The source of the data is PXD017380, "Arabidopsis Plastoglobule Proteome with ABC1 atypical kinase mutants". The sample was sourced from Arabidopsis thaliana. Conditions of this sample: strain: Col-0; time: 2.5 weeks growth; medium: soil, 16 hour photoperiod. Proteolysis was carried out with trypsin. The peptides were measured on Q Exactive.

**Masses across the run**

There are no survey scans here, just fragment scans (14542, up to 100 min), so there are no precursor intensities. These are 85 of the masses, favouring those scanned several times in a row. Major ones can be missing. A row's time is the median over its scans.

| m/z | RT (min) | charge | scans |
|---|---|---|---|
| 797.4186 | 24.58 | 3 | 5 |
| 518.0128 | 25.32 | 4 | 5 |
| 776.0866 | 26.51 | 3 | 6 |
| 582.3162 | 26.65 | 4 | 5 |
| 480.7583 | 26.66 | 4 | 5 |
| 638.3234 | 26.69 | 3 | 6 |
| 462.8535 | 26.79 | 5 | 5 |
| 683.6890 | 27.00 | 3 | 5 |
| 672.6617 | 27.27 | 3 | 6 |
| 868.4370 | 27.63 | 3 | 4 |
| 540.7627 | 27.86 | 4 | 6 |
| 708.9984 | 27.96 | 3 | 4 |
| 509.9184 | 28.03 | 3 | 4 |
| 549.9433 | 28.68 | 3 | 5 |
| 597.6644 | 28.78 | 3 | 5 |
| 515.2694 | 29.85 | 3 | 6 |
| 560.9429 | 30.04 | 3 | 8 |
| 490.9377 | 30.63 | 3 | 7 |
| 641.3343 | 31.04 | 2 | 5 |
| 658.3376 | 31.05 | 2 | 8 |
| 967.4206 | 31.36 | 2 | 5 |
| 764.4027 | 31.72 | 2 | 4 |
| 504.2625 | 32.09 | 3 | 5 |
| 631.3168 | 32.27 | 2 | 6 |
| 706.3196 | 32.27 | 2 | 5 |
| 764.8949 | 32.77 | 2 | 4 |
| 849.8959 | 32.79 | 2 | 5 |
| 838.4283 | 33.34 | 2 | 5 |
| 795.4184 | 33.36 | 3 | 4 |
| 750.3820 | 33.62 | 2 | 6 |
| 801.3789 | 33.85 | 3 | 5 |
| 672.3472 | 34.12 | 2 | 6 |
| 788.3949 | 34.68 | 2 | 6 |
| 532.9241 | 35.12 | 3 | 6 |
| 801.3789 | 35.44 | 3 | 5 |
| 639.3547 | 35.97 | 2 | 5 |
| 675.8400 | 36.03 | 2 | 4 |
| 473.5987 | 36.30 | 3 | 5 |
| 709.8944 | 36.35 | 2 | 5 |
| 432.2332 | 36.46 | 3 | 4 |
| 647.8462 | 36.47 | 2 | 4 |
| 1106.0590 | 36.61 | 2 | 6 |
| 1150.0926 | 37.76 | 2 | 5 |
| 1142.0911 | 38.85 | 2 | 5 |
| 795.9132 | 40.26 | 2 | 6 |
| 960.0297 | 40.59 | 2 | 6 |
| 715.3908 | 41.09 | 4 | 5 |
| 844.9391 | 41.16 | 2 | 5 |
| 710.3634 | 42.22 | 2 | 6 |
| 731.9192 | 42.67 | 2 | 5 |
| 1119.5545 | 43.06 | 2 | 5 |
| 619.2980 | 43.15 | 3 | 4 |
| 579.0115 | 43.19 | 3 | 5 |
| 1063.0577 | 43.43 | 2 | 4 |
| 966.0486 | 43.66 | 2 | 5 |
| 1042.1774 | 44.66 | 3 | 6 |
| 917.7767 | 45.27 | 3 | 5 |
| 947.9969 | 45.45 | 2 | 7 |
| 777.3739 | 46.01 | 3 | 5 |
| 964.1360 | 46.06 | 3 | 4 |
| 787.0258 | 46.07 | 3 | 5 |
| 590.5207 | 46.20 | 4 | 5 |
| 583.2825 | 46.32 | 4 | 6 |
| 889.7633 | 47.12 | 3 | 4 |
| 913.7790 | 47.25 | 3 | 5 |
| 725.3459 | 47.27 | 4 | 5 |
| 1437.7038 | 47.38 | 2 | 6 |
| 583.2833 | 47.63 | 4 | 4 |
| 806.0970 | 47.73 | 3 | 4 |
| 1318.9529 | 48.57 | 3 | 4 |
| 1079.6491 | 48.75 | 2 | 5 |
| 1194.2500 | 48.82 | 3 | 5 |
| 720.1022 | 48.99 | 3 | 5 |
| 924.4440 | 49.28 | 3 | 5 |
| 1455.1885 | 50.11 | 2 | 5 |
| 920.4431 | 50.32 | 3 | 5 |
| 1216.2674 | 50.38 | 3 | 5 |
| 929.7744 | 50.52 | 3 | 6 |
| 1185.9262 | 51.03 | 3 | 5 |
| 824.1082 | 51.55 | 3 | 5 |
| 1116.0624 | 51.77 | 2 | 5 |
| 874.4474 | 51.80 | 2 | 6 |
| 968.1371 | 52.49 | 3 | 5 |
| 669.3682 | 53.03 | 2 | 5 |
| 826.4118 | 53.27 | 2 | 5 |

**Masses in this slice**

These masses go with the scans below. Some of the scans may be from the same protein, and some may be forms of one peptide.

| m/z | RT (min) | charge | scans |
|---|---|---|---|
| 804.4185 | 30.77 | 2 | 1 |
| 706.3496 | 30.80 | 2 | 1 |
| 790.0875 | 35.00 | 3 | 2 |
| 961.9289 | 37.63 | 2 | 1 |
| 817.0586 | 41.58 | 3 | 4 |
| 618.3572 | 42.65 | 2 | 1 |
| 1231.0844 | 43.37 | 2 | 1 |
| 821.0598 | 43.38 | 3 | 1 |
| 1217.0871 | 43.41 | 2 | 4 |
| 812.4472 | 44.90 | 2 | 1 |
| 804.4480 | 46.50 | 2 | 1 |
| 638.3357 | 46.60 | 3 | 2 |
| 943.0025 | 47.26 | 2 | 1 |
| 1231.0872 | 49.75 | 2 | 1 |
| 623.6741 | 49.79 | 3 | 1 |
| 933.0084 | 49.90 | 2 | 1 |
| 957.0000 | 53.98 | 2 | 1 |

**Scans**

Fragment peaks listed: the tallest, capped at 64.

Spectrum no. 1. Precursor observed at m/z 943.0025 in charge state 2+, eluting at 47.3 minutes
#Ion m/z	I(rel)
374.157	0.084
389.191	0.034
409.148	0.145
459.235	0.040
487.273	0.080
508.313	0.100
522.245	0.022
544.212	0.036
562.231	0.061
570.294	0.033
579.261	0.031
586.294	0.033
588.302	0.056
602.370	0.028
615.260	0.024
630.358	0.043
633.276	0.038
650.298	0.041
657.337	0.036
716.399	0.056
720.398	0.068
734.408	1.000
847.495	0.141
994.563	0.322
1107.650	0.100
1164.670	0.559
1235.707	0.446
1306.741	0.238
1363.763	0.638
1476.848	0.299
Proposed peptide: W(kyn)AM(ox)LGAAGIFIPEFLTK, probable, 90%
Assignments:
  734.408 y6
  1363.763 y13
  1164.670 y10
  1235.707 y11
  994.563 y8
  1476.848 y14
  1306.741 y12
  847.495 y7
  1107.650 y9
  508.313 y4
  588.302 int. PEFLT
  716.399 y6-H2O
  650.298 b6
  657.337 b7-CH4SO
  579.261 b5

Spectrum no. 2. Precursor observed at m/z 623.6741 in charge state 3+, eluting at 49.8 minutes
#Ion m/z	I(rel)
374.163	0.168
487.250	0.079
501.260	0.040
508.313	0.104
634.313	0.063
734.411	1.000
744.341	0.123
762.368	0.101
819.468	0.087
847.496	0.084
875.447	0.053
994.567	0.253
Proposed peptide: W(kyn)AMLGAAGIFIPEFLTK, outside chance, 35%
Assignments:
  734.411 y6
  994.567 y8
  744.341 b8-H2O
  508.313 y4
  762.368 b8
  847.496 y7
  634.313 b6
  875.447 b9

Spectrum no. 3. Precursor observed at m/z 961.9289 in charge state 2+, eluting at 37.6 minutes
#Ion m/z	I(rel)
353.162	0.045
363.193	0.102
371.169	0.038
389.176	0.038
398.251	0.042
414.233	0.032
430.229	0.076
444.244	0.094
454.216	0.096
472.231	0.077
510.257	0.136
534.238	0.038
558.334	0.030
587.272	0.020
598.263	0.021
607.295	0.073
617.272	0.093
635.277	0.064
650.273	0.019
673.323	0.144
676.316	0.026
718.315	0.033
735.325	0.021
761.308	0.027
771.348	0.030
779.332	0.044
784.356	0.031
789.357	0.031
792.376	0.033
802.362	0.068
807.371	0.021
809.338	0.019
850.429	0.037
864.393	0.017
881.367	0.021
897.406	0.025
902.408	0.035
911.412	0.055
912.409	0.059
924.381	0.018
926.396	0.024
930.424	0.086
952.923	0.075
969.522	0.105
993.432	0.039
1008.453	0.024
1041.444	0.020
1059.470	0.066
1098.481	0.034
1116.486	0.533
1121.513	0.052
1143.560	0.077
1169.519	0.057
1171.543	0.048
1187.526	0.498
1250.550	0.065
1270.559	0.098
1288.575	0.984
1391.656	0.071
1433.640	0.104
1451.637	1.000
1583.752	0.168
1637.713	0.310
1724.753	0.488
Proposed peptide: TPSWYTAGEQEYFTDK, secure, 99%
Assignments:
  1451.637 y12
  1288.575 y11
  1116.486 y9
  1187.526 y10
  1724.753 y14
  1637.713 y13
  673.323 y5
  510.257 y4
  1433.640 y12-H2O
  363.193 y3
  1270.559 y11-H2O
  454.216 b4-H2O
  617.272 b5-H2O
  930.424 y7
  952.923 parent-H2O++
  802.362 y6
  1059.470 y8
  1250.550 b11
  635.277 b5
  912.409 y7-H2O
  1169.519 y10-H2O
  911.412 y15++
  993.432 b9
  534.238 int. PSWY
  902.408 y15-H2O++
  1098.481 y9-H2O
  718.315 b6-H2O
  784.356 y6-H2O
  789.357 b7-H2O
  807.371 b7
  1041.444 y8-H2O
  864.393 b8

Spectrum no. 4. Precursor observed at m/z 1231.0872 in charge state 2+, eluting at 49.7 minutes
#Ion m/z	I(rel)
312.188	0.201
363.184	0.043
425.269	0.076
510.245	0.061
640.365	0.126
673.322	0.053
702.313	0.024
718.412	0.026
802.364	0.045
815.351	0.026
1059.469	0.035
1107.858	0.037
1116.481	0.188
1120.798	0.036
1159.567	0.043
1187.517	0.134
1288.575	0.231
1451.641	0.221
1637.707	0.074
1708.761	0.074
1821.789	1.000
Compared with scan 3, the neutral mass is about 538.32 Da heavier. The peaks in common include scan 3's y5, y6, y8, y9, y10, y11, y12 and y13.
Proposed peptide: (fo)-IGILNTPSWYTAGEQEYFTDK, probable, 85%
Assignments:
  1821.789 y15
  1288.575 y11
  1451.641 y12
  312.188 b3
  1116.481 y9
  1187.517 y10
  640.365 b6
  425.269 b4
  1637.707 y13
  673.322 y5
  802.364 y6
  363.184 y3
  1059.469 y8

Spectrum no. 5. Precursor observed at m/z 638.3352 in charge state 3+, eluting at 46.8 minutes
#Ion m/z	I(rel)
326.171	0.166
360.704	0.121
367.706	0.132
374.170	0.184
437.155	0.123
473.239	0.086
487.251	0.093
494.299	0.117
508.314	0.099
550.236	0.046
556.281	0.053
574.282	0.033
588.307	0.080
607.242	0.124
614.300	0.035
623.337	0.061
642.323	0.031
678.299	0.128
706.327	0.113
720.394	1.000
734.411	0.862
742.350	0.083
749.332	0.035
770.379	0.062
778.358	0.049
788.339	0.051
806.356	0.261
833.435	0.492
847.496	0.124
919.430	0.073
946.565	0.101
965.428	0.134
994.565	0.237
Against scan 1, the neutral mass is about 27.99 Da heavier. Recurring here: that scan's y4, y6, y7 and y8. Moved by the same mass: that scan's b6 to 678.299.
Proposed peptide: W(diox)AM(ox)LGAAGIFIPEFLTK, probable, 85%
Assignments:
  734.411 y6
  806.356 b8
  994.565 y8
  374.170 int. PEF
  367.706 y6++
  678.299 b6
  847.496 y7
  437.155 b3
  508.314 y4
  588.307 int. PEFLT
  919.430 b9
  788.339 b8-H2O
  778.358 a8
  550.236 b4
  614.300 b6-CH4SO
  749.332 b7

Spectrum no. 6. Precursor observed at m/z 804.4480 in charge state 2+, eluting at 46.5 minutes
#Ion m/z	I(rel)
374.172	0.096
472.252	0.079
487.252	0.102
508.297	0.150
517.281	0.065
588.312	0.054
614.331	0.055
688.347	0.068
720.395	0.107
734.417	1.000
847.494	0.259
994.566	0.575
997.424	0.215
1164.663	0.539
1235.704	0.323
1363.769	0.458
Compared with scan 1, the neutral mass is about 277.11 Da lighter. The peaks in common include scan 1's y6, y7, y8, y10, y11 and y13.
Proposed peptide: MLGAAGIFIPEFLTK, probable, 90%
Assignments:
  734.417 y6
  994.566 y8
  1164.663 y10
  1363.769 y13
  1235.704 y11
  847.494 y7
  374.172 int. PEF
  614.331 b7

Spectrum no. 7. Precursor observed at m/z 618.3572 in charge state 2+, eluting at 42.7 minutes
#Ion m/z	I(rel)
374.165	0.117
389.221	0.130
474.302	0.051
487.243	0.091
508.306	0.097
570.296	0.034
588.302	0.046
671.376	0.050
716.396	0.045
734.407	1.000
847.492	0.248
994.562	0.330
Relative to scan 6, the neutral mass is about 372.18 Da lighter. Recurring here: that scan's y6, y7 and y8.
Proposed peptide: AGIFIPEFLTK, probable, 90%
Assignments:
  734.407 y6
  994.562 y8
  847.492 y7
  389.221 b4
  508.306 y4
  588.302 int. PEFLT
  716.396 y6-H2O

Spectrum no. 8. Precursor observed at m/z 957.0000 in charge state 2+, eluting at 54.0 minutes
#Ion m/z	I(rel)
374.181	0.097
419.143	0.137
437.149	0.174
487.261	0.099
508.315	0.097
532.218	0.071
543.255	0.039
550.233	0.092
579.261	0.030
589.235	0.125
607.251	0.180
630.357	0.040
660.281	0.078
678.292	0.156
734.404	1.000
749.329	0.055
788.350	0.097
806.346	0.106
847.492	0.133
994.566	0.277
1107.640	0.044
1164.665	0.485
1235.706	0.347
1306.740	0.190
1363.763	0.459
The same neutral mass as scan 5, at another charge, but 7 min later. Recurring here: that scan's b4, b6, b7, b8, y4, y6, y7 and y8.
Proposed peptide: W(diox)AM(ox)LGAAGIFIPEFLTK, probable, 85%
Assignments:
  734.404 y6
  1164.665 y10
  1363.763 y13
  1235.706 y11
  994.566 y8
  1306.740 y12
  607.251 b5
  437.149 b3
  678.292 b6
  419.143 b3-H2O
  847.492 y7
  806.346 b8
  508.315 y4
  550.233 b4
  660.281 b6-H2O
  532.218 b4-H2O
  749.329 b7
  1107.640 y9
  543.255 b5-CH4SO
  579.261 a5

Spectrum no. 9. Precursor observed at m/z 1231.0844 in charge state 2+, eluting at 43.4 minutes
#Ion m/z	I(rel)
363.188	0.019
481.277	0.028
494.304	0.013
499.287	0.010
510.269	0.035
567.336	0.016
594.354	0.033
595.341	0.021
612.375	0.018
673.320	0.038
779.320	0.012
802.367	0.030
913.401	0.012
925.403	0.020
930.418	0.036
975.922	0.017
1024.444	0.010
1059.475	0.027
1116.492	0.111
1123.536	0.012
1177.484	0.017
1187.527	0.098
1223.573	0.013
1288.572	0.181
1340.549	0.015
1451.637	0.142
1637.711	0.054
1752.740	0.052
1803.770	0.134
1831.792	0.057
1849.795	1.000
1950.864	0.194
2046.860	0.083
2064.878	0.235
Same precursor as scan 4, but 6 min earlier. A modification may sit on another residue here, which would move the fragments between the two sites. Shared peaks include scan 4's y5, y6, y8, y9, y10, y11, y12 and y13.
Proposed peptide: IGILNTPS(fo)WYTAGEQEYFTDK, probable, 90%
Assignments:
  1849.795 y15
  2064.878 y17
  1950.864 y16
  1288.572 y11
  1451.637 y12
  1116.492 y9
  1187.527 y10
  2046.860 y17-H2O
  1831.792 y15-H2O
  1637.711 y13
  1752.740 y14
  673.320 y5
  930.418 y7
  594.354 b6-H2O
  802.367 y6
  1059.475 y8
  595.341 b6-NH3
  925.403 y15++
  363.188 y3
  612.375 b6
  975.922 y16++
  494.304 b5-NH3
  913.401 y7-NH3
  1024.444 y17-NH3++

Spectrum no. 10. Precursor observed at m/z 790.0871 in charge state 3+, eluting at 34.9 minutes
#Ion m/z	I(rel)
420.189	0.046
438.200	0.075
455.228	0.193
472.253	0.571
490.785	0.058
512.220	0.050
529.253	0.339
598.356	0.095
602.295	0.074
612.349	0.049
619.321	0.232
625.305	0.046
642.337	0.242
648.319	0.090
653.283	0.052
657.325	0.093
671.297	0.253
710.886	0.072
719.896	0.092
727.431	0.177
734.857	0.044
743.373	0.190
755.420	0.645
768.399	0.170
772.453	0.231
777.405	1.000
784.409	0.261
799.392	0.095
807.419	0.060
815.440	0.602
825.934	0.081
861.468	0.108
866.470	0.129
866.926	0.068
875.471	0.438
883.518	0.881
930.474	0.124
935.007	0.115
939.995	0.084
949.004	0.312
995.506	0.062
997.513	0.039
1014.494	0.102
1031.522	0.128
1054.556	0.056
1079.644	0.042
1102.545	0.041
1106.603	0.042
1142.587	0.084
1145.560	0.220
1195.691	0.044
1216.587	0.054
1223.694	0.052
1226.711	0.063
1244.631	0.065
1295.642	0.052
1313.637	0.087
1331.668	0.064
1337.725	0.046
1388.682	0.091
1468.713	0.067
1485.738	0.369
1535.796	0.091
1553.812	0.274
Proposed peptide: RWADIIKPGSVNTDPVFPNNK, secure, 99%
Assignments:
  777.405 b14++
  883.518 b7
  755.420 b6
  815.440 y7
  472.253 y4
  875.471 b16++
  1485.738 y14
  529.253 b4
  949.004 b17++
  1553.812 b14
  784.409 parent-NH3+++
  642.337 b5
  619.321 y5
  1145.560 y10
  455.228 y4-NH3
  743.373 y14++
  727.431 a6
  768.399 b14-H2O++
  866.470 b16-H2O++
  1031.522 y9
  930.474 y8
  1014.494 y9-NH3
  657.325 y12-H2O++
  719.896 b13++
  1535.796 b14-H2O
  1388.682 y13
  939.995 b17-H2O++
  825.934 b15++
  602.295 y5-NH3
  710.886 b13-H2O++
  1468.713 y14-NH3
  1244.631 y11
  1331.668 y12
  807.419 y15++
  490.785 b8++
  1054.556 b19++
  1223.694 b11
  612.349 b11++
  625.305 b5-NH3
  1337.725 b12
  734.857 y14-NH3++
  1195.691 a11
  1106.603 b10-H2O

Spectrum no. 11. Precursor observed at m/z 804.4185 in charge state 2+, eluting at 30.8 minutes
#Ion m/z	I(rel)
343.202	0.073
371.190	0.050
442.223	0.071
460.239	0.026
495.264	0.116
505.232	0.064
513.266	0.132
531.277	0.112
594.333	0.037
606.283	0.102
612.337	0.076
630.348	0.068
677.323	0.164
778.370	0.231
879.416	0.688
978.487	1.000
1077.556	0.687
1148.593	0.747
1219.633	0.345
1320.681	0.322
Proposed peptide: STVTAAVVTTATGEGSR, secure, 99%
Assignments:
  978.487 y10
  1148.593 y12
  879.416 y9
  1077.556 y11
  1219.633 y13
  1320.681 y14
  778.370 y8
  677.323 y7
  513.266 b6-H2O
  531.277 b6
  606.283 y6
  612.337 b7-H2O
  630.348 b7
  505.232 y5
  371.190 b4-H2O
  460.239 b5

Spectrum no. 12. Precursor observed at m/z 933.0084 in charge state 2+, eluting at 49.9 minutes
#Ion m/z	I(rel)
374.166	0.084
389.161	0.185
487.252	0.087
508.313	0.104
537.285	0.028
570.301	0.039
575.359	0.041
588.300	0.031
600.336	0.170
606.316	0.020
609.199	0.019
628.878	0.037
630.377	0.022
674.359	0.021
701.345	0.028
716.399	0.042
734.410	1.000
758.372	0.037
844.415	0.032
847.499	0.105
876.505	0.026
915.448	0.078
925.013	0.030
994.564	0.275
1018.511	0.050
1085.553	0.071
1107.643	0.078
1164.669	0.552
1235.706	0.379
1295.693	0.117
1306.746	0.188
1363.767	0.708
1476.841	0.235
Relative to scan 6, the neutral mass is about 257.12 Da heavier. Shared peaks include scan 6's y6, y7, y8, y10, y11 and y13.
Proposed peptide: WAMLGAAGIFIPEFLTK, secure, 99%
Assignments:
  734.410 y6
  1363.767 y13
  1164.669 y10
  1235.706 y11
  994.564 y8
  1476.841 y14
  1306.746 y12
  389.161 b3
  847.499 y7
  508.313 y4
  487.252 int. FIPE
  1107.643 y9
  1018.511 b10
  716.399 y6-H2O
  758.372 b8
  588.300 int. PEFLT
  701.345 b7

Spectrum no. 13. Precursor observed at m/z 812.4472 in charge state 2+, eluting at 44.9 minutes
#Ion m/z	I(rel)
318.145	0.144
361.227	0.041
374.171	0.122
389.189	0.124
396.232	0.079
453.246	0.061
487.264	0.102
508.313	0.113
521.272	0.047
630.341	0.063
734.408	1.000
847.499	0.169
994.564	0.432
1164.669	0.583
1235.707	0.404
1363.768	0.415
Against scan 6, this peptide measures about 16.00 Da heavier. Shared peaks include that scan's y6, y7, y8, y10, y11 and y13.
Proposed peptide: M(ox)LGAAGIFIPEFLTK, secure, 99%
Assignments:
  734.408 y6
  1164.669 y10
  994.564 y8
  1363.768 y13
  1235.707 y11
  847.499 y7
  318.145 b3
  389.189 b4
  374.171 int. PEF
  508.313 y4
  453.246 b6-CH4SO

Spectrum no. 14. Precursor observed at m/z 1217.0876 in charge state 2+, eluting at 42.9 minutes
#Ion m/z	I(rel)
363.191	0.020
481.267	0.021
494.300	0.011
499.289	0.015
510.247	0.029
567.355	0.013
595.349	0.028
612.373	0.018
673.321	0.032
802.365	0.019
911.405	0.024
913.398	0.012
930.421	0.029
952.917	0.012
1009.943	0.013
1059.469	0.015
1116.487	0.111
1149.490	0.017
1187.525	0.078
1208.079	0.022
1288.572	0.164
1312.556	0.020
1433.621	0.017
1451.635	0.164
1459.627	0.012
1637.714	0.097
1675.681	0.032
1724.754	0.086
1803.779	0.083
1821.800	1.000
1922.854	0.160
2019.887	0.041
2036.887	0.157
Relative to scan 9, this peptide measures about 27.99 Da lighter. Recurring here: that scan's y6, y7, y8, y9, y10, y11, y12 and y13. Moved by the same mass, divided by the ion's charge: that scan's y14 to 1724.754, y15 to 1821.800, y15++ to 911.405, y16 to 1922.854, y17 to 2036.887.
Proposed peptide: IGILNTPSWYTAGEQEYFTDK, secure, 99%
Assignments:
  1821.800 y15
  1288.572 y11
  1451.635 y12
  1922.854 y16
  2036.887 y17
  1116.487 y9
  1637.714 y13
  1724.754 y14
  1803.779 y15-H2O
  1187.525 y10
  673.321 y5
  930.421 y7
  595.349 b6-NH3
  911.405 y15++
  1208.079 parent-H2O++
  363.191 y3
  802.365 y6
  612.373 b6
  1433.621 y12-H2O
  1059.469 y8
  1009.943 y17-H2O++
  913.398 y7-NH3
  952.917 y16-H2O++
  494.300 b5-NH3

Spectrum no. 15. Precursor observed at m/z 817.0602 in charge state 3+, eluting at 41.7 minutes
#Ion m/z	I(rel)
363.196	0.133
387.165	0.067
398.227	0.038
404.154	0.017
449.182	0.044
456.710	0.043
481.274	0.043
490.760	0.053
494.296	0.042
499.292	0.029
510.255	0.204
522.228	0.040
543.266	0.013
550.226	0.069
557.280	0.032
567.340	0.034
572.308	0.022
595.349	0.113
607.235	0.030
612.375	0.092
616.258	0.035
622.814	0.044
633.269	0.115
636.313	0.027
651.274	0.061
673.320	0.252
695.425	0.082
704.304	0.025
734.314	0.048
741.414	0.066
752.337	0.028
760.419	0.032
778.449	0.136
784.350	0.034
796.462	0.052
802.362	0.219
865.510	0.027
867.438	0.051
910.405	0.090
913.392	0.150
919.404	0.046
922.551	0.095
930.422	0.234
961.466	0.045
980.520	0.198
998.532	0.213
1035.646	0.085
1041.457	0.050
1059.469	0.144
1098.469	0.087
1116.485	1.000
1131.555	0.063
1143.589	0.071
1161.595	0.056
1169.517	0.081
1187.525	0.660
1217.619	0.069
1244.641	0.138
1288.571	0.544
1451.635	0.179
Against scan 14, the neutral mass is about 16.00 Da heavier. Recurring here: scan 14's y5, y6, y7, y8, y9, y10, y11 and y12. Shifted by that mass, divided by the ion's charge: that scan's y15++ to 919.404.
Proposed peptide: IGILNTPSW(ox)YTAGEQEYFTDK, favoured, 75%
Assignments:
  1116.485 y9
  1187.525 y10
  1288.571 y11
  673.320 y5
  930.422 y7
  802.362 y6
  998.532 b9
  510.255 y4
  980.520 b9-H2O
  1451.635 y12
  913.392 y7-NH3
  1059.469 y8
  1244.641 b11-H2O
  778.449 b8-H2O
  595.349 b6-NH3
  612.375 b6
  1098.469 y9-H2O
  1169.517 y10-H2O
  1143.589 b10-H2O
  550.226 int. PSW(ox)Y
  387.165 int. PSW(ox)
  651.274 int. PSW(ox)YT
  1161.595 b10
  796.462 b8
  1041.457 y8-H2O
  919.404 y15++
  456.710 y7-H2O++
  494.296 b5-NH3
  784.350 y6-H2O

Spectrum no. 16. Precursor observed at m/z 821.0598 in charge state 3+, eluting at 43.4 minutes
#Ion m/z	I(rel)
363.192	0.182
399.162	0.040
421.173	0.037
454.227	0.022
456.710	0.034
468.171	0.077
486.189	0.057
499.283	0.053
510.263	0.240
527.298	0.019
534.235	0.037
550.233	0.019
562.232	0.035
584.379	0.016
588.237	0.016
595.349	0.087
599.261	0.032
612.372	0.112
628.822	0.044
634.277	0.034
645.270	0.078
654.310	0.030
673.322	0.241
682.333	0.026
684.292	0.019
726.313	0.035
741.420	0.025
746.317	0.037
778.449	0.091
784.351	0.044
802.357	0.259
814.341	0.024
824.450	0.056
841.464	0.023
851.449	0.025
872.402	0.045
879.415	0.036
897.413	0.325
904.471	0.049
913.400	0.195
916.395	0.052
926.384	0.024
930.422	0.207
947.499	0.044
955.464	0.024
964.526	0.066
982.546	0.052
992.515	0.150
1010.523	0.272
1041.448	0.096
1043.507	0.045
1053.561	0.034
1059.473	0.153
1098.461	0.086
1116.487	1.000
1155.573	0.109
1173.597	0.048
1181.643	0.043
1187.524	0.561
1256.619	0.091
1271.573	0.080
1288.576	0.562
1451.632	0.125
The same neutral mass as scan 4, in a different charge state, but 6 min earlier. A modification may sit on another residue here, which would move the fragments between the two sites. The peaks in common include scan 4's y3, y5, y6, y8, y9, y10, y11 and y12.
Proposed peptide: IGILNTPS(fo)WYTAGEQEYFTDK, probable, 85%
Assignments:
  1116.487 y9
  1288.576 y11
  1187.524 y10
  1010.523 b9
  802.357 y6
  673.322 y5
  510.263 y4
  930.422 y7
  913.400 y7-NH3
  363.192 y3
  1059.473 y8
  992.515 b9-H2O
  1451.632 y12
  612.372 b6
  1155.573 b10-H2O
  1041.448 y8-H2O
  1256.619 b11-H2O
  595.349 b6-NH3
  1098.461 y9-H2O
  824.450 b8
  916.395 y15-H2O++
  1173.597 b10
  784.351 y6-H2O
  421.173 int. QEY
  562.232 int. PS(fo)WY
  726.313 y12++
  456.710 y7-H2O++
  550.233 y9-NH3++
  584.379 a6

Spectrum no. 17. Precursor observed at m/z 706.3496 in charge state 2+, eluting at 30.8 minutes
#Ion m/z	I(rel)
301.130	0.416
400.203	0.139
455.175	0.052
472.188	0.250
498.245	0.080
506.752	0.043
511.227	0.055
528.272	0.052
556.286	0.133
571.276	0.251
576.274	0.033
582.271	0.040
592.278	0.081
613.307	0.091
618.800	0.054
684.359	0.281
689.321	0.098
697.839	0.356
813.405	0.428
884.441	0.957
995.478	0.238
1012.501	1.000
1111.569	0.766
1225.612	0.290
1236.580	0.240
Proposed peptide: WNVQAEIVHC(cam)R, secure, 99%
Assignments:
  1012.501 y8
  884.441 y7
  1111.569 y9
  813.405 y6
  301.130 b2
  697.839 parent-NH3++
  1225.612 y10
  684.359 y5
  571.276 y4
  995.478 y8-NH3
  400.203 b3
  556.286 y9++
  613.307 y10++
  498.245 y8-NH3++
  511.227 b4-NH3
  506.752 y8++
  582.271 b5-NH3

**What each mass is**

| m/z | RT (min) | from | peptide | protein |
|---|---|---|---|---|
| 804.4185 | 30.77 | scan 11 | STVTAAVVTTATGEGSR | At1g48610 |
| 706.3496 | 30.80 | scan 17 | WNVQAEIVHC(cam)R | LHCA2 |
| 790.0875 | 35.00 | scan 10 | RWADIIKPGSVNTDPVFPNNK | LHCA2 |
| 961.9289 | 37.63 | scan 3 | TPSWYTAGEQEYFTDK | LHCA2 |
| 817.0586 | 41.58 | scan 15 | IGILNTPSW(ox)YTAGEQEYFTDK (uncertain) | LHCA2, if the peptide is right |
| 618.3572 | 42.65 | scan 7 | AGIFIPEFLTK | LHCA2 |
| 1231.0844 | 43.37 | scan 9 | IGILNTPS(fo)WYTAGEQEYFTDK | LHCA2 |
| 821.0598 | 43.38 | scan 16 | IGILNTPS(fo)WYTAGEQEYFTDK | LHCA2 |
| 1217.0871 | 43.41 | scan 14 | IGILNTPSWYTAGEQEYFTDK | LHCA2 |
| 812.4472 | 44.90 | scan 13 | M(ox)LGAAGIFIPEFLTK | LHCA2 |
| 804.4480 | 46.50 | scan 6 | MLGAAGIFIPEFLTK | LHCA2 |
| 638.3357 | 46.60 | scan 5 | W(diox)AM(ox)LGAAGIFIPEFLTK | LHCA2 |
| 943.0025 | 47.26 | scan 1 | W(kyn)AM(ox)LGAAGIFIPEFLTK | LHCA2 |
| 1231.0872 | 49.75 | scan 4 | (fo)-IGILNTPSWYTAGEQEYFTDK | LHCA2 |
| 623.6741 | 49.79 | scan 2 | W(kyn)AMLGAAGIFIPEFLTK (only a guess) | LHCA2, if the peptide is right |
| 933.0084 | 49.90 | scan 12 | WAMLGAAGIFIPEFLTK | LHCA2 |
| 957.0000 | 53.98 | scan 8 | W(diox)AM(ox)LGAAGIFIPEFLTK | LHCA2 |

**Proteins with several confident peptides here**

- Scans 1, 3, 4, 5, 6, 7, 8, 9, 10, 12, 13, 14, 16 and 17: 7 peptides of Photosystem I chlorophyll a/b-binding protein 2, chloroplastic (LHCA2, Q9SYW8). These scans cover residues 89-137 and 155-175 of its 257 residues. Scans 2 and 15 may belong here too.